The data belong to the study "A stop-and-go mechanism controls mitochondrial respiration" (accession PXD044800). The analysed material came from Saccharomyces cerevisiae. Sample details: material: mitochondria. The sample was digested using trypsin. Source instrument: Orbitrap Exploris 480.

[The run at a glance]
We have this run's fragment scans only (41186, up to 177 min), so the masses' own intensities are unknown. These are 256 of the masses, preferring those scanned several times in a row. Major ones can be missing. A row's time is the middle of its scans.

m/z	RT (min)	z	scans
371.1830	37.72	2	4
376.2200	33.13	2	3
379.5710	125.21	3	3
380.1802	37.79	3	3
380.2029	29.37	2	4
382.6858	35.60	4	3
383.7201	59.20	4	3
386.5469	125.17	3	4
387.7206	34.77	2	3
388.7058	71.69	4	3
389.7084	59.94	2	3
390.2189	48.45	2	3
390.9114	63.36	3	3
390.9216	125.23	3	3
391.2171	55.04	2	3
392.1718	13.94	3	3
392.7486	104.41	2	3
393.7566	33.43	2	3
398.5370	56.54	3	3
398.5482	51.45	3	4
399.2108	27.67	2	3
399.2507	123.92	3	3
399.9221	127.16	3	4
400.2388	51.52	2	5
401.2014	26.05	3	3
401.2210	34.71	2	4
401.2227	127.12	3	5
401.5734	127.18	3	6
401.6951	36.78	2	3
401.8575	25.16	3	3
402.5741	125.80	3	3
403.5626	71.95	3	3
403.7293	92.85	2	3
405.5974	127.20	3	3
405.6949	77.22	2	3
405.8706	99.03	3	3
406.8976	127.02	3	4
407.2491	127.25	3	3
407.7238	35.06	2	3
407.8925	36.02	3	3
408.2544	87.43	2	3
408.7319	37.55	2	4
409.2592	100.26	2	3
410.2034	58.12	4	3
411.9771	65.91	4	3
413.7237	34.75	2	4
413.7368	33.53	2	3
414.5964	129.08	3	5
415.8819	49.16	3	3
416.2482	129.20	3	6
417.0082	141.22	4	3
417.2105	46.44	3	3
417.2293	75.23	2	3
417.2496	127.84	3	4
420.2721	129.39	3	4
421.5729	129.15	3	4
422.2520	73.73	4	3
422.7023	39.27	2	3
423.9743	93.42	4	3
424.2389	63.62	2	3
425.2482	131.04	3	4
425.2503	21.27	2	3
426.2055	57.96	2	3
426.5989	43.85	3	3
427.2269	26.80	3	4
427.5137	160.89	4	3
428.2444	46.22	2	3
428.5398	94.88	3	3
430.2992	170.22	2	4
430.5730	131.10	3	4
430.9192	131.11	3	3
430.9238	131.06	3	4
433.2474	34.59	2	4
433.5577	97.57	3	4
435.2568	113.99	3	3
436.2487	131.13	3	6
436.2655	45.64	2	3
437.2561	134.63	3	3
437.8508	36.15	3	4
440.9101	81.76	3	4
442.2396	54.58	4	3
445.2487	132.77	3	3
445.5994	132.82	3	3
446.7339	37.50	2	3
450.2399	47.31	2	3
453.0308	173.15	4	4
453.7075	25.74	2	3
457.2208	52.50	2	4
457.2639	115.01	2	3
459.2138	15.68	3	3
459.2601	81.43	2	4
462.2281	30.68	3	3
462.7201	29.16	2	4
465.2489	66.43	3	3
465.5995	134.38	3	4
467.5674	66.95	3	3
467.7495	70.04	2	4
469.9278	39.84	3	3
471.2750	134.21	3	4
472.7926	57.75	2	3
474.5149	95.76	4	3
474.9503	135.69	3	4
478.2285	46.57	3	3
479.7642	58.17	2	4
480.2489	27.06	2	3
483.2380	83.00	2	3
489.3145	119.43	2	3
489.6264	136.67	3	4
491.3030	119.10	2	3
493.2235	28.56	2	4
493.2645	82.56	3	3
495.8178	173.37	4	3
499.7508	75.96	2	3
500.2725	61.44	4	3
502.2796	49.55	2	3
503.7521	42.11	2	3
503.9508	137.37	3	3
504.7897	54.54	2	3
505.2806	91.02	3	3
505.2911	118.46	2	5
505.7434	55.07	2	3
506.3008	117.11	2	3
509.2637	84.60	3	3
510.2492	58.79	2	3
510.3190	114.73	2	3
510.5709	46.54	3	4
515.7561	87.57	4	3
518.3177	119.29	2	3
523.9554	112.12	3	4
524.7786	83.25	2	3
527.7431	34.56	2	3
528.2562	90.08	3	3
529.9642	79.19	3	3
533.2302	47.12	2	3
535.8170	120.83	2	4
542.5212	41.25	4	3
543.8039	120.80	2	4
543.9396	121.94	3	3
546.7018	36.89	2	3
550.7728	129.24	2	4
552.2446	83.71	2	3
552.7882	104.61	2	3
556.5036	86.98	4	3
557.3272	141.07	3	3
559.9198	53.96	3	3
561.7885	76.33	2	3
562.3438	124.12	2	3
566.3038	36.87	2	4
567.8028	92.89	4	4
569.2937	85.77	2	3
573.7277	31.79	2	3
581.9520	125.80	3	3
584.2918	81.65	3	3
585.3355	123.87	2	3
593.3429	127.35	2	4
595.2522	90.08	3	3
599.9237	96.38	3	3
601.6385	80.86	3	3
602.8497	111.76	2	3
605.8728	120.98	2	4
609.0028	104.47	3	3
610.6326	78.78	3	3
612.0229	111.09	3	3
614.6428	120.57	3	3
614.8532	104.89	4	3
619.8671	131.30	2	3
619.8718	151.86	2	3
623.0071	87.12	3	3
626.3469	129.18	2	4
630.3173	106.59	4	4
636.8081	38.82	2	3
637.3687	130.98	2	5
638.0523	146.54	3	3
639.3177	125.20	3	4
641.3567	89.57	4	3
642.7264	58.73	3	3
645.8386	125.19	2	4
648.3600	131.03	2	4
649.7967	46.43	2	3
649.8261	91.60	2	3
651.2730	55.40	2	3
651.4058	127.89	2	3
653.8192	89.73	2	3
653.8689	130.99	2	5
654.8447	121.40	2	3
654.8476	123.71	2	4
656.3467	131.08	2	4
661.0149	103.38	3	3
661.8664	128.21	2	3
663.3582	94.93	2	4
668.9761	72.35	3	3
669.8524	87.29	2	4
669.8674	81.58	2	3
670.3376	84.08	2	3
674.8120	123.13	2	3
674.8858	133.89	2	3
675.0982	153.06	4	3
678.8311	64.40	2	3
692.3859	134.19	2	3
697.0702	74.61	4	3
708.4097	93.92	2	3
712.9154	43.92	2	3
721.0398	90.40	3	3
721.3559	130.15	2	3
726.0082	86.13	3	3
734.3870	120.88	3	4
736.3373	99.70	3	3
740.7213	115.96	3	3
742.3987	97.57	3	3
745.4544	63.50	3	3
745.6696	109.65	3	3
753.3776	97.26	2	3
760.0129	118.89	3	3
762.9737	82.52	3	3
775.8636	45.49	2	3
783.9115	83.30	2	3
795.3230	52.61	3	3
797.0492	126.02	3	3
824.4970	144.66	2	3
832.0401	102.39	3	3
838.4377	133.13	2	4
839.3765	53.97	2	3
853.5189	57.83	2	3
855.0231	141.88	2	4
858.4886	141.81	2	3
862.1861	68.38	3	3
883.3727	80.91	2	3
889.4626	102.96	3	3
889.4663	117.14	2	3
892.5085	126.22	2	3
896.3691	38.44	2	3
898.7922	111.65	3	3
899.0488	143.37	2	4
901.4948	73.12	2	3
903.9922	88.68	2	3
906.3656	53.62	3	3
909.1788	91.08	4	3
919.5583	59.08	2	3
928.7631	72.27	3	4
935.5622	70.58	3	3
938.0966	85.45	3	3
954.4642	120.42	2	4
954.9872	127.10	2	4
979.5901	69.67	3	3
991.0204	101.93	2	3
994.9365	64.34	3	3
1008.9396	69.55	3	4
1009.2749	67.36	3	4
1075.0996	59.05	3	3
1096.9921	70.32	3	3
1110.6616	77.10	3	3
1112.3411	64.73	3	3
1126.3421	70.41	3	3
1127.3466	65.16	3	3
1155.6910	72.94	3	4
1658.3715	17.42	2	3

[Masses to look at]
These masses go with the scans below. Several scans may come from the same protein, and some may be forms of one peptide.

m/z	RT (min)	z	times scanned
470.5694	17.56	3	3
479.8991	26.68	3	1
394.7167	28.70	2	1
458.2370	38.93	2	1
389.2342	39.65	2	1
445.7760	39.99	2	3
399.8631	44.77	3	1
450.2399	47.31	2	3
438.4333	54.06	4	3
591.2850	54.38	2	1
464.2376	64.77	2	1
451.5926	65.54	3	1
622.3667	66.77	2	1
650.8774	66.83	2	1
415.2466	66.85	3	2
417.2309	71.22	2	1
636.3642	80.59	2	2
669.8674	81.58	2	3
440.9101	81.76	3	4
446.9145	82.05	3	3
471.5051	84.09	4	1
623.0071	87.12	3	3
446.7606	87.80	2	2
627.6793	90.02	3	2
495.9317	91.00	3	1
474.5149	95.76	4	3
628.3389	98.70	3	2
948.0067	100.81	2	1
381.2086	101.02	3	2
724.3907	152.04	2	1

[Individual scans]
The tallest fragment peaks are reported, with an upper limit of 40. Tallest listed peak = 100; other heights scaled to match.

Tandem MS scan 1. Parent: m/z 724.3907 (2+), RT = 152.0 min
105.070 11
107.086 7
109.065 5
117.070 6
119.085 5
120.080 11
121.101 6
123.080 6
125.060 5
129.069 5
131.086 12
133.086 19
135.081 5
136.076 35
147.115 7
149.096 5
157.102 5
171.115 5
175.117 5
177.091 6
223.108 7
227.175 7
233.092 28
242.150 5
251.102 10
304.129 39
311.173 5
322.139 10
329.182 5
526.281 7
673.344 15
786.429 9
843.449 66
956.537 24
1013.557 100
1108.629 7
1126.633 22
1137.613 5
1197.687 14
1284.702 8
Interpretation: YSALGLGLFFGFR
Assignment confidence: almost certain, 99%
Protein: ATP synthase subunit e, mitochondrial (TIM11, P81449)
Ion assignments:
1013.557 y(9)
843.449 y(7)
304.129 b(3)-18
136.076 Imm-Y
233.092 b(2)-18
956.537 y(8)
1126.633 y(10)
673.344 y(5)
1197.687 y(11)
120.080 Imm-F
322.139 b(3)
251.102 b(2)
786.429 y(6)
1284.702 y(12)
526.281 y(4)
223.108 a(2)
242.150 internal-ALG
329.182 internal-SALG
175.117 y(1)

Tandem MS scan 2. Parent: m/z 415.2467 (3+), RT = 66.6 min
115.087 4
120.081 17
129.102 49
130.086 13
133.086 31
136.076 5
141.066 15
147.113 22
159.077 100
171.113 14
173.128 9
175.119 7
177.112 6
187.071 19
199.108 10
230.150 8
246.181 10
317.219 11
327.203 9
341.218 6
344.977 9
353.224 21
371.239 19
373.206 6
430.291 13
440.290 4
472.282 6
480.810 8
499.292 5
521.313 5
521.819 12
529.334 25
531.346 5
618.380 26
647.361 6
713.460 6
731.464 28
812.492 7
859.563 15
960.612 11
Interpretation: DAPTKISTLAVK
Assignment confidence: almost certain, 99%
Protein: Cytochrome b-c1 complex subunit 2, mitochondrial (QCR2, P07257)
Ion assignments:
159.077 a(2)
129.102 y(1)-18
731.464 y(7)
618.380 y(6)
529.334 y(10)^2+
147.113 y(1)
353.224 y(10)^3+
187.071 b(2)
859.563 y(8)
171.113 internal-AV
430.291 y(8)^2+
130.086 y(1)-17
317.219 y(3)
960.612 y(9)
246.181 y(2)
199.108 internal-PT
327.203 internal-PTK
480.810 y(9)^2+
230.150 internal-TK
373.206 internal-STLA
713.460 y(7)-18
531.346 y(5)
440.290 internal-PTKI

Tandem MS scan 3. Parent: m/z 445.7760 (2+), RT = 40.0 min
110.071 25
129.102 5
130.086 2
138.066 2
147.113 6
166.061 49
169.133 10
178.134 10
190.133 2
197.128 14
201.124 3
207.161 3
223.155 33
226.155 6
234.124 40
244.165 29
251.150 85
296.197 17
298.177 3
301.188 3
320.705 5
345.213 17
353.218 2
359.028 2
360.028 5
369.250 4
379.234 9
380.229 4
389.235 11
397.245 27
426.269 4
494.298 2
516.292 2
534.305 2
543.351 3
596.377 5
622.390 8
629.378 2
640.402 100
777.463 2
Interpretation: LHPVVTPK
Assignment confidence: almost certain, 99%
Protein: ATP synthase subunit e, mitochondrial (TIM11, P81449)
Ion assignments:
640.402 y(6)
251.150 b(2)
223.155 a(2)
244.165 y(2)
397.245 internal-PVVT
110.071 Imm-H
345.213 y(3)
296.197 internal-PVV
197.128 internal-PV
389.235 y(7)^2+
169.133 internal-PV-28
622.390 y(6)-18
226.155 y(2)-18
147.113 y(1)
320.705 y(6)^2+
129.102 y(1)-18
426.269 y(4)-18
380.229 y(7)-18^2+
298.177 internal-VTP
201.124 internal-VT
543.351 y(5)
629.378 b(6)-18
130.086 y(1)-17
777.463 y(7)
494.298 internal-PVVTP

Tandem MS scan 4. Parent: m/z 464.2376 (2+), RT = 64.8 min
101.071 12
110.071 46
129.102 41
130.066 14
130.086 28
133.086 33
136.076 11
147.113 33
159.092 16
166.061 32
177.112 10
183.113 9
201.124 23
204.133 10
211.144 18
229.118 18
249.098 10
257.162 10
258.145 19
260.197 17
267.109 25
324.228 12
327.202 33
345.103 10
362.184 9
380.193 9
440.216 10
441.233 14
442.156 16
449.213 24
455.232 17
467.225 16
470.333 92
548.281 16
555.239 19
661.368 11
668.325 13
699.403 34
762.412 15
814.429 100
Interpretation: [Formyl]-HTLSWQK
Assignment confidence: highly likely, 90%
Protein: Succinate dehydrogenase [ubiquinone] flavoprotein subunit, mitochondrial (SDH1, Q00711) (or a close relative)
Ion assignments:
110.071 Imm-H
129.102 y(1)-18
147.113 y(1)
166.061 b(1)
130.086 y(1)-17
267.109 b(2)
449.213 b(4)-18
258.145 y(2)-17
455.232 precursor-18^2+
548.281 y(4)
159.092 Imm-W
467.225 b(4)
762.412 y(6)
101.071 Imm-Q
661.368 y(5)
257.162 y(2)-18
249.098 b(2)-18
380.193 b(3)
362.184 b(3)-18

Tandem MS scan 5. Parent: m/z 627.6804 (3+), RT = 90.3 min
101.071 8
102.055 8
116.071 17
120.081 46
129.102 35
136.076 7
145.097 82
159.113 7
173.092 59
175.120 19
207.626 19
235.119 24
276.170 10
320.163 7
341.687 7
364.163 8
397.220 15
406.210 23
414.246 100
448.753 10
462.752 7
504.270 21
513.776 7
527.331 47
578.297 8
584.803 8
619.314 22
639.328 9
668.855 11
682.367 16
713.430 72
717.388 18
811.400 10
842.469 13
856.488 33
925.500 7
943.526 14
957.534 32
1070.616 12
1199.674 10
Interpretation: TAFKPHELTE[Methyl]SVLPAAR
Assignment confidence: highly likely, 90%
Protein: Cytochrome b-c1 complex subunit 2, mitochondrial (QCR2, P07257)
Ion assignments:
414.246 y(4)
145.097 a(2)
713.430 y(7)
173.092 b(2)
527.331 y(5)
120.081 Imm-F
856.488 y(8)
957.534 y(9)
235.119 internal-PH
406.210 b(7)^2+
619.314 b(11)-18^2+
504.270 b(9)-18^2+
207.626 y(4)^2+
175.120 y(1)
717.388 y(13)^2+
682.367 b(6)
397.220 y(4)-17
1070.616 y(10)
811.400 b(7)
1199.674 y(11)
276.170 internal-FK
578.297 internal-PHELT
364.163 internal-PHE
584.803 b(10)^2+
102.055 Imm-E
341.687 b(6)^2+
320.163 b(3)
462.752 b(8)^2+

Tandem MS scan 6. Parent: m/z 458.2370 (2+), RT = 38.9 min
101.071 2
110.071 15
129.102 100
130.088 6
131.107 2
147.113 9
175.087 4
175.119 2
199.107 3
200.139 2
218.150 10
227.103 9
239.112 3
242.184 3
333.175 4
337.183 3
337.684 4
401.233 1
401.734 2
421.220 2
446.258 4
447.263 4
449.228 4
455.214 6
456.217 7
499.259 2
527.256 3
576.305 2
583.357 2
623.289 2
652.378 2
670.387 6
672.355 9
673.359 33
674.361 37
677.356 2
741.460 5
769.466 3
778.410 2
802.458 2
Interpretation: HTLSW[Oxidation]QK
Assignment confidence: about even, 40%
Protein: Succinate dehydrogenase [ubiquinone] flavoprotein subunit, mitochondrial (SDH1, Q00711) (or a close relative), if the peptide is right
Ion assignments:
129.102 y(1)-18
110.071 Imm-H
147.113 y(1)
130.088 y(1)-17
449.228 precursor-18^2+
239.112 b(2)
421.220 b(4)-18
677.356 y(5)
778.410 y(6)
101.071 Imm-Q
623.289 b(5)-18

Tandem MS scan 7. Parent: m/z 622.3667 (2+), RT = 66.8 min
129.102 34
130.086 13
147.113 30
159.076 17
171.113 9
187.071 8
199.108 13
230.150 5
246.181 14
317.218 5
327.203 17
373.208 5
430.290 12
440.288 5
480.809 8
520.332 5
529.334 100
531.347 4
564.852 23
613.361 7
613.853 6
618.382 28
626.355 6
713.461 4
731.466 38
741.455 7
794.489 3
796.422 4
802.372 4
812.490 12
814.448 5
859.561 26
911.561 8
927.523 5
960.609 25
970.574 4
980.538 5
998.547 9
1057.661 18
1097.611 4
Same neutral mass as scan 2, at another charge and at about the same time. The peaks in common include that scan's y(3), y(5), y(6), y(7), y(8), y(9), y(9)^2+ and y(10)^2+.
Interpretation: DAPTKISTLAVK
Assignment confidence: almost certain, 99%
Protein: Cytochrome b-c1 complex subunit 2, mitochondrial (QCR2, P07257)
Ion assignments:
529.334 y(10)^2+
731.466 y(7)
129.102 y(1)-18
147.113 y(1)
618.382 y(6)
859.561 y(8)
960.609 y(9)
564.852 y(11)^2+
1057.661 y(10)
159.076 a(2)
327.203 internal-PTK
246.181 y(2)
199.108 internal-PT
130.086 y(1)-17
171.113 internal-AV
998.547 b(10)
480.809 y(9)^2+
187.071 b(2)
613.361 precursor-18^2+
613.853 precursor-17^2+
626.355 b(6)
520.332 y(10)-18^2+
373.208 internal-STLA
317.218 y(3)
980.538 b(10)-18
440.288 internal-PTKI
927.523 b(9)
230.150 internal-TK
1097.611 b(11)
713.461 y(7)-18
531.347 y(5)
796.422 b(8)-18

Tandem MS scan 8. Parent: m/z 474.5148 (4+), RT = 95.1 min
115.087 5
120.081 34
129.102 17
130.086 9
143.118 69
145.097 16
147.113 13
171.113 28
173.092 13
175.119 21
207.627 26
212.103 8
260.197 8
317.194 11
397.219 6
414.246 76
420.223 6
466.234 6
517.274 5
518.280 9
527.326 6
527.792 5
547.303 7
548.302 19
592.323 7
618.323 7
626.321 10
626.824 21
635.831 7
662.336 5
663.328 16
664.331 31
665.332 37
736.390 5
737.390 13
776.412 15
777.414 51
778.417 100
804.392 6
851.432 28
Interpretation: TAFKPHE[Methyl]LTE[Methyl]SVLPAAR
Assignment confidence: less likely, 25%
Runners-up: TAFK[Methyl]PHE[Methyl]LTESVLPAAR [less likely, 10%]
Localization is not certain.
Protein: Cytochrome b-c1 complex subunit 2, mitochondrial (QCR2, P07257), if the peptide is right
Ion assignments for the first candidate:
414.246 y(4)
120.081 Imm-F
207.627 y(4)^2+
175.119 y(1)
145.097 a(2)
173.092 b(2)
317.194 y(3)
626.321 b(11)-18^2+
397.219 y(4)-17
527.326 y(5)

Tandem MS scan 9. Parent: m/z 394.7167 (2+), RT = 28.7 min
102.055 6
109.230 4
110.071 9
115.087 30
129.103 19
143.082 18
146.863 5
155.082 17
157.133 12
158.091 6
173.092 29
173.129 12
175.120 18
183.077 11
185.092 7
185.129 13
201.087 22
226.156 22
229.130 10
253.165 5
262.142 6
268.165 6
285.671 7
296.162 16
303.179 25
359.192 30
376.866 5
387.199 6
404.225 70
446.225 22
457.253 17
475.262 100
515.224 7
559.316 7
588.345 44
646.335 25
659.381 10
Interpretation: EALATGAR
Assignment confidence: almost certain, 99%
Protein: Saccharopine dehydrogenase [NAD(+), L-lysine-forming] (LYS1, P38998)
Ion assignments:
475.262 y(5)
404.225 y(4)
588.345 y(6)
173.092 a(2)
303.179 y(3)
201.087 b(2)
175.120 y(1)
457.253 y(5)-18
296.162 b(3)-18
185.129 internal-AL
157.133 internal-AL-28
183.077 b(2)-18
659.381 y(7)
229.130 y(2)-17
285.671 y(6)-18^2+
102.055 a(1)
387.199 y(4)-17
158.091 y(1)-17

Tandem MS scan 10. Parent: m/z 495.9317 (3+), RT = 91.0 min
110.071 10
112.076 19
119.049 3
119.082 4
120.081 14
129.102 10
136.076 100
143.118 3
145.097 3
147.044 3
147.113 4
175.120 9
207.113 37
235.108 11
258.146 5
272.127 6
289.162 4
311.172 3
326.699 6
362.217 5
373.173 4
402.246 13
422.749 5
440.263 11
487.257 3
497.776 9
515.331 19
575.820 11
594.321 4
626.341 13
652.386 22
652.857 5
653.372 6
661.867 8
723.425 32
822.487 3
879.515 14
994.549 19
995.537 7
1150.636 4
Interpretation: YATK[Formyl]DGVAHLLNR
Assignment confidence: highly likely, 90%
Protein: Cytochrome b-c1 complex subunit 2, mitochondrial (QCR2, P07257)
Ion assignments:
136.076 Imm-Y
207.113 a(2)
723.425 y(6)
652.386 y(5)
515.331 y(4)
994.549 y(9)
879.515 y(8)
626.341 y(11)^2+
402.246 y(3)
235.108 b(2)
575.820 y(10)^2+
440.263 y(8)^2+
110.071 Imm-H
497.776 y(9)^2+
175.120 y(1)
661.867 y(12)^2+
326.699 y(5)^2+
272.127 internal-K[Formyl]D
652.857 y(12)-18^2+
362.217 y(6)^2+
258.146 internal-TK[Formyl]
289.162 y(2)
373.173 internal-TK[Formyl]D
1150.636 y(10)
822.487 y(7)

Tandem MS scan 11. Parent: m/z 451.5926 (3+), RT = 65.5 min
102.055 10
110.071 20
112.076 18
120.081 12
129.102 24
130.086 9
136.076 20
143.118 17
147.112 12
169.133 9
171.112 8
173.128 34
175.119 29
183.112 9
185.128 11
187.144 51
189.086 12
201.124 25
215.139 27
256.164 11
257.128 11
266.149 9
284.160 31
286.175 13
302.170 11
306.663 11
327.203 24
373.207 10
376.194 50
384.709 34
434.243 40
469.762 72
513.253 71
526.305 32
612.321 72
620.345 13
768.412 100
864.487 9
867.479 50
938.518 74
Interpretation: ISTLAVK[Formyl]VHGGSR
Assignment confidence: highly likely, 90%
Protein: Cytochrome b-c1 complex subunit 2, mitochondrial (QCR2, P07257)
Ion assignments:
768.412 y(7)
938.518 y(9)
612.321 y(6)
469.762 y(9)^2+
513.253 y(5)
187.144 internal-TL-28
867.479 y(8)
376.194 y(4)
434.243 y(8)^2+
173.128 a(2)
384.709 y(7)^2+
526.305 y(10)^2+
284.160 b(3)-18
175.119 y(1)
215.139 internal-TL
201.124 b(2)
327.203 internal-AVK[Formyl]
110.071 Imm-H
143.118 internal-AV-28
620.345 y(12)^2+
286.175 internal-TLA
189.086 internal-ST
306.663 y(6)^2+
256.164 internal-VK[Formyl]
257.128 y(5)^2+
302.170 b(3)
185.128 internal-LA
373.207 internal-STLA
183.112 b(2)-18
171.112 internal-AV

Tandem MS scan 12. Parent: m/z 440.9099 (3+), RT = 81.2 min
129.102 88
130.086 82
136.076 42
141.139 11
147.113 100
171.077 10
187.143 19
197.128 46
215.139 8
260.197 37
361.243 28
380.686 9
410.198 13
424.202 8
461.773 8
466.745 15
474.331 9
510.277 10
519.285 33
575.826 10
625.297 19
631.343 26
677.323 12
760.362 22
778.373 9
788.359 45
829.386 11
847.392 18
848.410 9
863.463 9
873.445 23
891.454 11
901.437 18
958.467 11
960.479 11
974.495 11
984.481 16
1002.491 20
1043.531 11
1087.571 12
Interpretation: ST[Dehydrated]LDREYITLK
Assignment confidence: about even, 50%
Runners-up: S[Dehydrated]TLDREYITLK [about even, 40%]
Localization is not certain.
Protein: Cytochrome b-c1 complex subunit 2, mitochondrial (QCR2, P07257)
Ion assignments for the first candidate:
147.113 y(1)
129.102 y(1)-18
130.086 y(1)-17
197.128 internal-T[Dehydrated]L
136.076 Imm-Y
260.197 y(2)
519.285 y(8)^2+
361.243 y(3)
187.143 internal-IT-28
847.392 b(7)
960.479 b(8)
829.386 b(7)-18
171.077 b(2)
510.277 y(8)-18^2+
575.826 y(9)^2+
474.331 y(4)
424.202 b(7)^2+
461.773 y(7)^2+
215.139 internal-IT

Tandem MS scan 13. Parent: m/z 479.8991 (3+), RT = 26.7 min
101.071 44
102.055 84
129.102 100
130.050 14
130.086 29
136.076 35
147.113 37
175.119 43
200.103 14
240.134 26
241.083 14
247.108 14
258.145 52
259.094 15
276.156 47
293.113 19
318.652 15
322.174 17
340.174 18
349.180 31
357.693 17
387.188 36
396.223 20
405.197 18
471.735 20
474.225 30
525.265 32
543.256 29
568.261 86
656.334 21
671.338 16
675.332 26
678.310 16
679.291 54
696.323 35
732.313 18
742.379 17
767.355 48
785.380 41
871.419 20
Interpretation: K[Formyl]KEEQAQYEEK
Assignment confidence: about even, 60%
Runners-up: KK[Formyl]EEQAQYEEK [less likely, 15%]; [Formyl]-KKEEQAQYEEK [less likely, 10%]
Localization is not certain.
Protein: ATP synthase subunit e, mitochondrial (TIM11, P81449)
Ion assignments for the first candidate:
129.102 a(1)
568.261 y(4)
102.055 Imm-E
679.291 y(5)-17
258.145 y(2)-18
767.355 y(6)
276.156 y(2)
101.071 Imm-Q
147.113 y(1)
387.188 y(3)-18
136.076 Imm-Y
696.323 y(5)
525.265 b(4)-18
474.225 precursor-17^3+
130.086 y(1)-17
396.223 b(3)-18
293.113 internal-YE
405.197 y(3)
742.379 b(6)
678.310 y(5)-18
671.338 b(5)
259.094 internal-EE
200.103 internal-QA
241.083 internal-EE-18

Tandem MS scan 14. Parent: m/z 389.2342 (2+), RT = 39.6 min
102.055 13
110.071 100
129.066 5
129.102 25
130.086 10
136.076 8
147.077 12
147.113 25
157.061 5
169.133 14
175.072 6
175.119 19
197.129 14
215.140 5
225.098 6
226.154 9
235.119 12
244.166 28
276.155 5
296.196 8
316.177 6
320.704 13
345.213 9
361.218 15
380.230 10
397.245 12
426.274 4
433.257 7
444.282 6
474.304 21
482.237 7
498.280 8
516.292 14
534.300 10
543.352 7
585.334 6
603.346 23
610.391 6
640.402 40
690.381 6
Compared with scan 3, this peptide measures about 113.08 Da lighter. Recurring here: that scan's y(1), y(2), y(3), y(5), y(6) and y(6)^2+.
Interpretation: HPVVTPK
Assignment confidence: almost certain, 99%
Protein: ATP synthase subunit e, mitochondrial (TIM11, P81449)
Ion assignments:
110.071 Imm-H
640.402 y(6)
244.166 y(2)
147.113 y(1)
129.102 y(1)-18
516.292 b(5)-18
169.133 internal-PV-28
197.129 internal-PV
320.704 y(6)^2+
235.119 b(2)
397.245 internal-PVVT
380.230 precursor-18^2+
534.300 b(5)
130.086 y(1)-17
226.154 y(2)-18
345.213 y(3)
296.196 internal-PVV
543.352 y(5)
433.257 b(4)
444.282 y(4)
426.274 y(4)-18

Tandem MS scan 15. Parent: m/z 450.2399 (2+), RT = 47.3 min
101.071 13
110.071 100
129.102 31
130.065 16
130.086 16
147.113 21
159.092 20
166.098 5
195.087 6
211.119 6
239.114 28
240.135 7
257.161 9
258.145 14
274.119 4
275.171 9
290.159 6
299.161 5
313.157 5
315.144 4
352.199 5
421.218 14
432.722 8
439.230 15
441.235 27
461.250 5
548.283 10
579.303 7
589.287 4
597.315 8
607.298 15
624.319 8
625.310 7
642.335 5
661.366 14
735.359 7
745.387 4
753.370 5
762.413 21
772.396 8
Against scan 4, the neutral mass is about 28.00 Da lighter. Recurring here: that scan's y(1), y(4), y(5) and y(6). Shifted by that mass: scan 4's b(2) to 239.114, b(3) to 352.199, b(4) to 439.230.
Interpretation: HTLSWQK
Assignment confidence: almost certain, 99%
Protein: Succinate dehydrogenase [ubiquinone] flavoprotein subunit, mitochondrial (SDH1, Q00711) (or a close relative)
Ion assignments:
110.071 Imm-H
129.102 y(1)-18
239.114 b(2)
441.235 precursor-18^2+
762.413 y(6)
147.113 y(1)
159.092 Imm-W
130.086 y(1)-17
607.298 b(5)-18
439.230 b(4)
258.145 y(2)-17
661.366 y(5)
421.218 b(4)-18
101.071 Imm-Q
548.283 y(4)
257.161 y(2)-18
275.171 y(2)
597.315 a(5)
735.359 b(6)-18
625.310 b(5)
211.119 a(2)
313.157 b(5)^2+
461.250 y(3)
352.199 b(3)
753.370 b(6)
745.387 y(6)-17
315.144 internal-WQ
274.119 internal-SW

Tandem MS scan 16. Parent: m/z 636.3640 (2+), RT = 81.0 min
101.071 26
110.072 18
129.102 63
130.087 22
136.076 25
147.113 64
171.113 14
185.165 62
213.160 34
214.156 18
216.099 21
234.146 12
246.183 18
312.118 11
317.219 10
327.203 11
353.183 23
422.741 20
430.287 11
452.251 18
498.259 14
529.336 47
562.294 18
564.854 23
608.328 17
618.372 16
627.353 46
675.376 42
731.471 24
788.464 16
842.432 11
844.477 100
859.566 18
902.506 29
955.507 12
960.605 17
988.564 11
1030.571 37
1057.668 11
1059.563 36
Compared with scan 7, the neutral mass is about 27.99 Da heavier. Recurring here: scan 7's y(3), y(6), y(7), y(8), y(9), y(10), y(10)^2+ and y(11)^2+. Shifted by that mass: scan 7's b(9) to 955.507.
Interpretation: [Formyl]-DAPTKISTLAVK
Assignment confidence: highly likely, 85%
Protein: Cytochrome b-c1 complex subunit 2, mitochondrial (QCR2, P07257)
Ion assignments:
147.113 y(1)
129.102 y(1)-18
529.336 y(10)^2+
627.353 precursor-18^2+
731.471 y(7)
564.854 y(11)^2+
130.087 y(1)-17
246.183 y(2)
859.566 y(8)
960.605 y(9)
618.372 y(6)
955.507 b(9)
1057.668 y(10)
842.432 b(8)
312.118 b(3)
430.287 y(8)^2+
327.203 internal-PTK
317.219 y(3)

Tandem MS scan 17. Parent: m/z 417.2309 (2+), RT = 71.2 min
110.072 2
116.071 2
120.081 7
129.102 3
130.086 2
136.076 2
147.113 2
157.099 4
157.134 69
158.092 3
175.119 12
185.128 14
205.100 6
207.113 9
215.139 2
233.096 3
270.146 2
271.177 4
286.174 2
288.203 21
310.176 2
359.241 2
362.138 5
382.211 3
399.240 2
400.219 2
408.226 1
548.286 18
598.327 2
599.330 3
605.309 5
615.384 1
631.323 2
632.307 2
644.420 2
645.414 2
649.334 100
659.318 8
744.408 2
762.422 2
Interpretation: AITMEIR
Assignment confidence: highly likely, 95%
Protein: Succinate dehydrogenase [ubiquinone] flavoprotein subunit, mitochondrial (SDH1, Q00711) (or a close relative)
Ion assignments:
649.334 y(5)
157.134 a(2)
288.203 y(2)
548.286 y(4)
185.128 b(2)
175.119 y(1)
205.100 internal-TM-28
362.138 internal-TME
271.177 y(2)-17
233.096 internal-TM
158.092 y(1)-17
631.323 y(5)-18
762.422 y(6)
215.139 internal-IT
632.307 y(5)-17
400.219 y(3)-17
286.174 b(3)
744.408 y(6)-18
408.226 precursor-18^2+

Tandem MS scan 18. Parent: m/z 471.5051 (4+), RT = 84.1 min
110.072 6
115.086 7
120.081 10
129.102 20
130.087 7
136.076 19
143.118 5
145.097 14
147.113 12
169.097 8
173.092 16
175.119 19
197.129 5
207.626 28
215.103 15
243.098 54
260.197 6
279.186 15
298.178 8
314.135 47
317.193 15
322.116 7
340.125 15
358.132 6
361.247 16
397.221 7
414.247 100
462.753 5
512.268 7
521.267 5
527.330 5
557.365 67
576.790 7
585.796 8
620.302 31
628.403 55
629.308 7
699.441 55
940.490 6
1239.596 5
Interpretation: TAFKPH[Oxidation]ELTESVLPAAR
Assignment confidence: about even, 50%
Runners-up: TAFKP[Oxidation]HELTESVLPAAR [less likely, 20%]
Localization is not certain.
Protein: Cytochrome b-c1 complex subunit 2, mitochondrial (QCR2, P07257), if the peptide is right
Ion assignments for the first candidate:
414.247 y(4)
620.302 b(11)-18^2+
207.626 y(4)^2+
175.119 y(1)
173.092 b(2)
317.193 y(3)
145.097 a(2)
120.081 Imm-F
585.796 b(10)^2+
576.790 b(10)-18^2+
629.308 b(11)^2+
397.221 y(4)-17
512.268 b(9)-18^2+
110.072 Imm-H
940.490 b(8)
521.267 b(9)^2+
527.330 y(5)
1239.596 b(11)-18

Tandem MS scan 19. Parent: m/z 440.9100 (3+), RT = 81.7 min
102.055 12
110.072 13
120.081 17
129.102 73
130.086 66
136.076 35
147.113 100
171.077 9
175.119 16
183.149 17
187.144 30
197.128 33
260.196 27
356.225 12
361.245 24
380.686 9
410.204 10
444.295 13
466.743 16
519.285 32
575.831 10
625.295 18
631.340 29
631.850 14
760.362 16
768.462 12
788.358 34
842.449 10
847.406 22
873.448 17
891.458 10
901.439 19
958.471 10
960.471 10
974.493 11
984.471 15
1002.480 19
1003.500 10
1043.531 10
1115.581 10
Interpretation: none found

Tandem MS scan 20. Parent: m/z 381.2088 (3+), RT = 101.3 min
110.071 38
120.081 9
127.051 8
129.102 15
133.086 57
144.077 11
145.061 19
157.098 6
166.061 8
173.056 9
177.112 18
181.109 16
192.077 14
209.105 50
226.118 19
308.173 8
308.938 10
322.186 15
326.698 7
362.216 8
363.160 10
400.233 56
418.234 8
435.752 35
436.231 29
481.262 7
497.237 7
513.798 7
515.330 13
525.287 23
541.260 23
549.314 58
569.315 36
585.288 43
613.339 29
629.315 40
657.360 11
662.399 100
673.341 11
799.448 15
Interpretation: DGVAHLLNRF
Assignment confidence: almost certain, 99%
Protein: Cytochrome b-c1 complex subunit 2, mitochondrial (QCR2, P07257)
Ion assignments:
662.399 y(5)
549.314 y(4)
400.233 y(6)^2+
209.105 internal-AH
110.071 Imm-H
435.752 y(7)^2+
436.231 y(3)
145.061 a(2)
181.109 internal-AH-28
322.186 y(2)
129.102 internal-GV-28
173.056 b(2)
120.081 Imm-F
308.173 internal-VAH
513.798 y(9)^2+
157.098 internal-GV

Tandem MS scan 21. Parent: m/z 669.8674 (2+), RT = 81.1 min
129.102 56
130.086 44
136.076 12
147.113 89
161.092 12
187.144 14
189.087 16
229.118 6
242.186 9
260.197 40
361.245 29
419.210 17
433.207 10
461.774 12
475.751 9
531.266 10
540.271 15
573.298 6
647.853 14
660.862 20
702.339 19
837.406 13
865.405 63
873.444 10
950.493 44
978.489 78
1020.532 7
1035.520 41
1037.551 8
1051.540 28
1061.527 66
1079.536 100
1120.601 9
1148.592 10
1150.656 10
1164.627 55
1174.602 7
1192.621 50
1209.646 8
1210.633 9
Interpretation: STLDREYITLK
Assignment confidence: almost certain, 99%
Protein: Cytochrome b-c1 complex subunit 2, mitochondrial (QCR2, P07257)
Ion assignments:
1079.536 b(9)
147.113 y(1)
978.489 b(8)
1061.527 b(9)-18
865.405 b(7)
129.102 y(1)-18
1164.627 a(10)
1192.621 b(10)
950.493 a(8)
130.086 y(1)-17
260.197 y(2)
361.245 y(3)
1051.540 a(9)
660.862 precursor-18^2+
702.339 b(6)
189.087 b(2)
540.271 b(9)^2+
837.406 a(7)
136.076 Imm-Y
461.774 y(7)^2+
161.092 a(2)
433.207 b(7)^2+
531.266 b(9)-18^2+
1150.656 y(9)
242.186 y(2)-18
1174.602 b(10)-18
1020.532 y(8)-17
573.298 b(5)
229.118 internal-LD

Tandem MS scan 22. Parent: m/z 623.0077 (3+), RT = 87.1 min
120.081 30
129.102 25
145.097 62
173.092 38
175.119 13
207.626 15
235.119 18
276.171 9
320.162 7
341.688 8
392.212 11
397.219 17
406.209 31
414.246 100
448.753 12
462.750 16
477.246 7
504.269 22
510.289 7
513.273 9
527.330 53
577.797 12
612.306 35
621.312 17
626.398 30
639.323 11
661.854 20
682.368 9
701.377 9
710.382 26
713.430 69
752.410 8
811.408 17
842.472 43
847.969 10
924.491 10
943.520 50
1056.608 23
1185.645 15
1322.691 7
Against scan 5, this peptide measures about 14.02 Da lighter. Recurring here: that scan's b(7), b(7)^2+, b(8)^2+, y(1), y(4), y(4)^2+, y(5) and y(7). Shifted by that mass, divided by the ion's charge: that scan's b(10)^2+ to 577.797, y(8) to 842.472, y(9) to 943.520, y(10) to 1056.608, y(11) to 1185.645.
Interpretation: TAFKPHELTESVLPAAR
Assignment confidence: almost certain, 99%
Protein: Cytochrome b-c1 complex subunit 2, mitochondrial (QCR2, P07257)
Ion assignments:
414.246 y(4)
713.430 y(7)
145.097 a(2)
527.330 y(5)
943.520 y(9)
842.472 y(8)
173.092 b(2)
612.306 b(11)-18^2+
406.209 b(7)^2+
120.081 Imm-F
626.398 y(6)
710.382 y(13)^2+
1056.608 y(10)
504.269 b(9)-18^2+
661.854 y(12)^2+
235.119 internal-PH
811.408 b(7)
621.312 b(11)^2+
397.219 y(4)-17
462.750 b(8)^2+
1185.645 y(11)
207.626 y(4)^2+
175.119 y(1)
577.797 b(10)^2+
847.969 y(15)^2+
924.491 b(8)
701.377 y(13)-18^2+
682.368 b(6)
513.273 b(9)^2+
276.171 internal-FK
341.688 b(6)^2+
320.162 b(3)
477.246 internal-PHEL

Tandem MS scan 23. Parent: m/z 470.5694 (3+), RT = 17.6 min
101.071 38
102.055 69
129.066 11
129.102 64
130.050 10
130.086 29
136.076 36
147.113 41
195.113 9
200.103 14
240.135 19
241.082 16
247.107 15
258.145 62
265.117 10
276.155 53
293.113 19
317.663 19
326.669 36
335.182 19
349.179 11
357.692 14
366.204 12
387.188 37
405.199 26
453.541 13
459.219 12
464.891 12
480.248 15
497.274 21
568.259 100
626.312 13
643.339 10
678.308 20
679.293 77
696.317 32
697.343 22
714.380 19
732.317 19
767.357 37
Interpretation: KKEEQAQYEEK
Assignment confidence: almost certain, 99%
Protein: ATP synthase subunit e, mitochondrial (TIM11, P81449)
Ion assignments:
568.259 y(4)
679.293 y(5)-17
102.055 Imm-E
129.102 b(2)^2+
258.145 b(4)^2+
276.155 y(2)
147.113 y(1)
101.071 Imm-Q
387.188 y(3)-18
767.357 y(6)
136.076 Imm-Y
696.317 y(5)
130.086 y(1)-17
405.199 y(3)
497.274 b(4)-18
678.308 y(5)-18
293.113 internal-YE
714.380 b(6)
357.692 b(6)^2+
200.103 internal-QA
626.312 b(5)-17
464.891 precursor-17^3+
349.179 b(6)-17^2+
265.117 internal-YE-28
643.339 b(5)

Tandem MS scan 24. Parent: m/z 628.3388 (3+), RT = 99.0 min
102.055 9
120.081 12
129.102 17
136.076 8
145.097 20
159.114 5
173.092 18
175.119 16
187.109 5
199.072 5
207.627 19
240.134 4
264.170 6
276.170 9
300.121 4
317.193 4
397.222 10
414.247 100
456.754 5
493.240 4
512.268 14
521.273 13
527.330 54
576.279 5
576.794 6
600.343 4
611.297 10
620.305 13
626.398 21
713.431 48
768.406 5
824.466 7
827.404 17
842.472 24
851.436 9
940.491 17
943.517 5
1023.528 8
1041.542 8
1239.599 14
Interpretation: TAFKPH[Oxidation]ELTESVLPAAR
Assignment confidence: less likely, 35%
Runners-up: TAFKP[Oxidation]HELTESVLPAAR [less likely, 15%]
Localization is not certain.
Protein: Cytochrome b-c1 complex subunit 2, mitochondrial (QCR2, P07257), if the peptide is right
Ion assignments for the first candidate:
414.247 y(4)
527.330 y(5)
713.431 y(7)
842.472 y(8)
626.398 y(6)
145.097 a(2)
207.627 y(4)^2+
173.092 b(2)
940.491 b(8)
827.404 b(7)
175.119 y(1)
512.268 b(9)-18^2+
1239.599 b(11)-18
620.305 b(11)-18^2+
521.273 b(9)^2+
120.081 Imm-F
397.222 y(4)-17
102.055 Imm-E
276.170 internal-FK
1041.542 b(9)
1023.528 b(9)-18
824.466 y(8)-18
264.170 y(5)^2+
576.794 b(10)-18^2+
187.109 internal-SV
943.517 y(9)
159.114 internal-SV-28
493.240 internal-PH[Oxidation]EL
240.134 internal-PAA
317.193 y(3)

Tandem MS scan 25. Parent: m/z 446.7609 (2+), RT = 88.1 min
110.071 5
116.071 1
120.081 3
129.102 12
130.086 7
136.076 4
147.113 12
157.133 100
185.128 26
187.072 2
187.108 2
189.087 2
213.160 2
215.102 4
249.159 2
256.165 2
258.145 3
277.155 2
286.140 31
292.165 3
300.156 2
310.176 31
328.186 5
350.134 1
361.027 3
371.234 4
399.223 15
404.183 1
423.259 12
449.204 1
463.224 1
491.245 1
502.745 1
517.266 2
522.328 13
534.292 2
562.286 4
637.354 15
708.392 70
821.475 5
Interpretation: ALADVLYK
Assignment confidence: almost certain, 99%
Protein: Cytochrome b-c1 complex subunit 2, mitochondrial (QCR2, P07257)
Ion assignments:
157.133 a(2)
708.392 y(6)
286.140 internal-ADV
310.176 y(2)
185.128 b(2)
637.354 y(5)
399.223 internal-LADV
522.328 y(4)
129.102 y(1)-18
147.113 y(1)
423.259 y(3)
130.086 y(1)-17
821.475 y(7)
328.186 internal-DVL
136.076 Imm-Y
215.102 internal-DV
292.165 y(2)-18
213.160 internal-VL
249.159 internal-LY-28
300.156 internal-LAD
187.072 internal-AD
187.108 internal-DV-28
277.155 internal-LY
256.165 b(3)

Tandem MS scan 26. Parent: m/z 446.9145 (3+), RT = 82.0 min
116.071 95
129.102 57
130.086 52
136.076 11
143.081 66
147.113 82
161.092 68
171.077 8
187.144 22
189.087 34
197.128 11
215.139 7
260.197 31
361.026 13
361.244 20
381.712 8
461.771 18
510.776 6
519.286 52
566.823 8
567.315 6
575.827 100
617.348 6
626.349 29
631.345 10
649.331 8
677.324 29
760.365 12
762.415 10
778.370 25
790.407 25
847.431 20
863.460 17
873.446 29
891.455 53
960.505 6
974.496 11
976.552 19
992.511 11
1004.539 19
Same neutral mass as scan 21, at another charge. Recurring here: that scan's b(2), y(1), y(2), y(3) and y(7)^2+.
Interpretation: STLDREYITLK
Assignment confidence: almost certain, 99%
Protein: Cytochrome b-c1 complex subunit 2, mitochondrial (QCR2, P07257)
Ion assignments:
575.827 y(9)^2+
147.113 y(1)
161.092 a(2)
129.102 y(1)-18
519.286 y(8)^2+
130.086 y(1)-17
189.087 b(2)
260.197 y(2)
626.349 y(10)^2+
187.144 internal-TL-28
361.244 y(3)
461.771 y(7)^2+
197.128 internal-TL-18
136.076 Imm-Y
171.077 b(2)-18
566.823 y(9)-18^2+
215.139 internal-TL
567.315 y(9)-17^2+
510.776 y(8)-17^2+
617.348 y(10)-18^2+

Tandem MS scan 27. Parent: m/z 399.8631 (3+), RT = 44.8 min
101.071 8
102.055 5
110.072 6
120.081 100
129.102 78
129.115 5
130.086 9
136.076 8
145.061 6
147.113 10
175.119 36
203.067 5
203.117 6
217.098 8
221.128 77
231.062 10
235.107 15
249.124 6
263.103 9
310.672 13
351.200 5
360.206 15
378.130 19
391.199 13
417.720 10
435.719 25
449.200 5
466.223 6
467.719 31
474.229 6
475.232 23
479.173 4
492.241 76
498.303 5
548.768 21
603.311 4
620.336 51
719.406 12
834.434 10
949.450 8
Interpretation: TFDDVKTTDR
Assignment confidence: almost certain, 99%
Protein: Succinate dehydrogenase [ubiquinone] flavoprotein subunit, mitochondrial (SDH1, Q00711)
Ion assignments:
120.081 Imm-F
221.128 a(2)
492.241 y(4)
620.336 y(5)
175.119 y(1)
475.232 y(8)^2+
548.768 y(9)^2+
378.130 internal-FDD
360.206 y(6)^2+
235.107 internal-FD-28
310.672 y(5)^2+
719.406 y(6)
231.062 internal-DD
834.434 y(7)
417.720 y(7)^2+
263.103 internal-FD
949.450 y(8)
249.124 b(2)
466.223 y(8)-18^2+
474.229 y(4)-18
351.200 y(6)-18^2+
203.067 internal-DD-28
129.115 Imm-R
603.311 y(5)-17
479.173 b(4)

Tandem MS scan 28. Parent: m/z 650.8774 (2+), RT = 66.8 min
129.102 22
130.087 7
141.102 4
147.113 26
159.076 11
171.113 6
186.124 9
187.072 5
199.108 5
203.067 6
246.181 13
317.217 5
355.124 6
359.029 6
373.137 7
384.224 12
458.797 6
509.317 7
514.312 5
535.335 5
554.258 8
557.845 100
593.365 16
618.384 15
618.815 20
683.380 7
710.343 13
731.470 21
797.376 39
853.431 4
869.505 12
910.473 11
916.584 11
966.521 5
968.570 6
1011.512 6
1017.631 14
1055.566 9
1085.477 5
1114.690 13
Against scan 7, this peptide measures about 57.02 Da heavier. The peaks in common include that scan's b(2), y(1), y(2), y(3), y(6) and y(7). Shifted by that mass, divided by the ion's charge: scan 7's b(6) to 683.380, b(10) to 1055.566, y(8) to 916.584, y(9) to 1017.631, y(9)^2+ to 509.317.
Interpretation: DAPTK[Carbamidomethyl]ISTLAVK
Assignment confidence: highly likely, 90%
Protein: Cytochrome b-c1 complex subunit 2, mitochondrial (QCR2, P07257)
Ion assignments:
557.845 y(10)^2+
147.113 y(1)
129.102 y(1)-18
731.470 y(7)
593.365 y(11)^2+
618.384 y(6)
1017.631 y(9)
246.181 y(2)
1114.690 y(10)
384.224 internal-PTK[Carbamidomethyl]
159.076 a(2)
916.584 y(8)
1055.566 b(10)
130.087 y(1)-17
683.380 b(6)
509.317 y(9)^2+
458.797 y(8)^2+
171.113 internal-AV
317.217 y(3)
187.072 b(2)
199.108 internal-PT
966.521 b(9)-18
853.431 b(8)-18

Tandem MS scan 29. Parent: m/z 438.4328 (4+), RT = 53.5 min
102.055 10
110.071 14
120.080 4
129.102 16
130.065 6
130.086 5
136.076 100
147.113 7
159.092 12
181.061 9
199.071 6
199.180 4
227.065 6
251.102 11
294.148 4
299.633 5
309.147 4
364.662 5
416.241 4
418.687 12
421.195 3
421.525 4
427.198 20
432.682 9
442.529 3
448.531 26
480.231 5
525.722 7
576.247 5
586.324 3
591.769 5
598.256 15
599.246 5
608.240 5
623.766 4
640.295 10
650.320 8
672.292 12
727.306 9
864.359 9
Interpretation: EDYPNRDDEHWM[Oxidation]K
Assignment confidence: almost certain, 99%
Protein: Succinate dehydrogenase [ubiquinone] flavoprotein subunit, mitochondrial (SDH1, Q00711)
Ion assignments:
136.076 Imm-Y
448.531 y(10)^3+
129.102 y(1)-18
598.256 internal-PNRDD
110.071 Imm-H
159.092 Imm-W
672.292 y(10)^2+
640.295 y(10)-64^2+
102.055 a(1)
147.113 y(1)
227.065 b(2)-18
364.662 y(5)-18^2+
130.086 y(1)-17
480.231 y(3)
591.769 y(9)-64^2+
309.147 y(4)^2+
623.766 y(9)^2+
294.148 y(2)

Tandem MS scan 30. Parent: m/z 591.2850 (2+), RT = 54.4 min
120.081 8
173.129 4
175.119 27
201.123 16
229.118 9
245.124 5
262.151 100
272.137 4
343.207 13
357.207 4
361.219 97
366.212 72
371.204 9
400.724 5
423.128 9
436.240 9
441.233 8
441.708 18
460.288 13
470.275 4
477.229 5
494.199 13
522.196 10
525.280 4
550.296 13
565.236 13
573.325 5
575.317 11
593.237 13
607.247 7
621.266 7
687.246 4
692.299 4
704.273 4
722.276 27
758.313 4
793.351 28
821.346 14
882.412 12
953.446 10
Interpretation: DLAC[Trioxidation]RDVVSR
Assignment confidence: highly likely, 90%
Protein: Succinate dehydrogenase [ubiquinone] flavoprotein subunit, mitochondrial (SDH1, Q00711)
Ion assignments:
262.151 y(2)
361.219 y(3)
366.212 y(6)^2+
793.351 a(7)
175.119 y(1)
722.276 b(6)
441.708 y(7)^2+
201.123 a(2)
821.346 b(7)
460.288 y(4)
343.207 y(3)-18
882.412 y(7)
575.317 y(5)
953.446 y(8)
522.196 internal-C[Trioxidation]RDV
371.204 internal-RDV
423.128 internal-C[Trioxidation]RD
229.118 b(2)
607.247 b(5)
245.124 y(2)-17
477.229 y(8)^2+
704.273 b(6)-18
272.137 internal-RD
357.207 y(6)-18^2+
470.275 internal-RDVV

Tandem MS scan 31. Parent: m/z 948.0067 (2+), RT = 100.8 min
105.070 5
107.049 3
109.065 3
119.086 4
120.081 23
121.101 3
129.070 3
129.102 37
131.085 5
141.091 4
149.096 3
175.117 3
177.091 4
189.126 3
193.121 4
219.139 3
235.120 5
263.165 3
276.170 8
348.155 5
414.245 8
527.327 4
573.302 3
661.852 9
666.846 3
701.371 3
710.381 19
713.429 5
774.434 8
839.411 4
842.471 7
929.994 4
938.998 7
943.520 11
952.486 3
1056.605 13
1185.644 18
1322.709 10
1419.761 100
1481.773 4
Compared with scan 22, this peptide measures about 28.00 Da heavier. Shared peaks include scan 22's y(5), y(7), y(8), y(9), y(10), y(11), y(12)^2+ and y(13)^2+. Shifted by that mass: scan 22's b(3) to 348.155, b(7) to 839.411, b(8) to 952.486.
Interpretation: [Formyl]-TAFKPHELTESVLPAAR
Assignment confidence: highly likely, 85%
Protein: Cytochrome b-c1 complex subunit 2, mitochondrial (QCR2, P07257)
Ion assignments:
1419.761 y(13)
120.081 Imm-F
710.381 y(13)^2+
1185.644 y(11)
1056.605 y(10)
943.520 y(9)
1322.709 y(12)
661.852 y(12)^2+
774.434 y(14)^2+
276.170 internal-FK
414.245 y(4)
842.471 y(8)
938.998 precursor-18^2+
235.120 internal-PH
713.429 y(7)
348.155 b(3)
527.327 y(5)
1481.773 b(13)
839.411 b(7)
573.302 b(5)
175.117 y(1)
701.371 y(13)-18^2+
952.486 b(8)

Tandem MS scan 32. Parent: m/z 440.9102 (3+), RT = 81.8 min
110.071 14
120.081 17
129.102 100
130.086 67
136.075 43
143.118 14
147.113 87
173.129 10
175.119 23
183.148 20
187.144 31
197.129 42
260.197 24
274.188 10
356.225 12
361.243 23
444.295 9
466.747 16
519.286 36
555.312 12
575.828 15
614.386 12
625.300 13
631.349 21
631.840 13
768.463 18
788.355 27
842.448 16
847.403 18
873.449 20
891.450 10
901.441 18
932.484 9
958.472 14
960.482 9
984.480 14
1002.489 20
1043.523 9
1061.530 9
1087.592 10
Compared with scan 21, this peptide measures about 18.01 Da lighter. The peaks in common include that scan's y(1), y(2) and y(3). Shifted by that mass: that scan's b(7) to 847.403, b(8) to 960.482, b(9) to 1061.530.
Interpretation: ST[Dehydrated]LDREYITLK
Assignment confidence: about even, 50%
Runners-up: S[Dehydrated]TLDREYITLK [about even, 40%]
Localization is not certain.
Protein: Cytochrome b-c1 complex subunit 2, mitochondrial (QCR2, P07257)
Ion assignments for the first candidate:
129.102 y(1)-18
147.113 y(1)
130.086 y(1)-17
136.075 Imm-Y
519.286 y(8)^2+
260.197 y(2)
361.243 y(3)
847.403 b(7)
575.828 y(9)^2+
960.482 b(8)
1043.523 b(9)-18
1061.530 b(9)
932.484 a(8)

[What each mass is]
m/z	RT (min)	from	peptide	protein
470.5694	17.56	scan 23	KKEEQAQYEEK	TIM11
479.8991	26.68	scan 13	K[Formyl]KEEQAQYEEK (site uncertain)	TIM11
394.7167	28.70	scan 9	EALATGAR	LYS1
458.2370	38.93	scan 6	HTLSW[Oxidation]QK (only a guess)	SDH1 (or a close relative), if the peptide is right
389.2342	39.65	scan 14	HPVVTPK	TIM11
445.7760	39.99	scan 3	LHPVVTPK	TIM11
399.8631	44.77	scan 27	TFDDVKTTDR	SDH1
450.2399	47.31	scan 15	HTLSWQK	SDH1 (or a close relative)
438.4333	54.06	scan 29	EDYPNRDDEHWM[Oxidation]K	SDH1
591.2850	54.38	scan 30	DLAC[Trioxidation]RDVVSR	SDH1
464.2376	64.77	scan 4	[Formyl]-HTLSWQK	SDH1 (or a close relative)
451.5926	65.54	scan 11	ISTLAVK[Formyl]VHGGSR	QCR2
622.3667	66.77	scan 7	DAPTKISTLAVK	QCR2
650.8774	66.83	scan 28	DAPTK[Carbamidomethyl]ISTLAVK	QCR2
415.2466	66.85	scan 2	DAPTKISTLAVK	QCR2
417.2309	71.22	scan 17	AITMEIR	SDH1 (or a close relative)
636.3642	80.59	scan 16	[Formyl]-DAPTKISTLAVK	QCR2
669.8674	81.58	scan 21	STLDREYITLK	QCR2
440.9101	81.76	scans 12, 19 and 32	ST[Dehydrated]LDREYITLK (site uncertain)	QCR2
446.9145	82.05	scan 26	STLDREYITLK	QCR2
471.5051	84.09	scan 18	TAFKPH[Oxidation]ELTESVLPAAR (only a guess)	QCR2, if the peptide is right
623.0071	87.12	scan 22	TAFKPHELTESVLPAAR	QCR2
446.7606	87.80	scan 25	ALADVLYK	QCR2
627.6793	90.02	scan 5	TAFKPHELTE[Methyl]SVLPAAR	QCR2
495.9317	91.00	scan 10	YATK[Formyl]DGVAHLLNR	QCR2
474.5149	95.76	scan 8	TAFKPHE[Methyl]LTE[Methyl]SVLPAAR (only a guess)	QCR2, if the peptide is right
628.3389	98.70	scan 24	TAFKPH[Oxidation]ELTESVLPAAR (only a guess)	QCR2, if the peptide is right
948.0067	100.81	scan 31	[Formyl]-TAFKPHELTESVLPAAR	QCR2
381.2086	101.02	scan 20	DGVAHLLNRF	QCR2
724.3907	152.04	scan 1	YSALGLGLFFGFR	TIM11

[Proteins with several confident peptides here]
- Scans 1, 3, 13, 14 and 23: 4 peptides of ATP synthase subunit e, mitochondrial (TIM11, P81449). These scans cover residues 9-21, 32-42 and 56-63 of its 96 residues.
- Scans 2, 5, 7, 10, 11, 12, 16, 20, 21, 22, 25, 26, 28, 31 and 32: 7 peptides of Cytochrome b-c1 complex subunit 2, mitochondrial (QCR2, P07257). These scans cover residues 23-54, 80-90 and 104-128 of its 368 residues. Scans 8, 18 and 24 may belong here too.
- Scans 4, 15, 17, 27, 29 and 30: 5 peptides of Succinate dehydrogenase [ubiquinone] flavoprotein subunit, mitochondrial (SDH1, Q00711). These scans cover residues 327-343, 538-547 and 588-607 of its 640 residues. 2 of the peptides could also come from a close relative. Scan 6 may belong here too.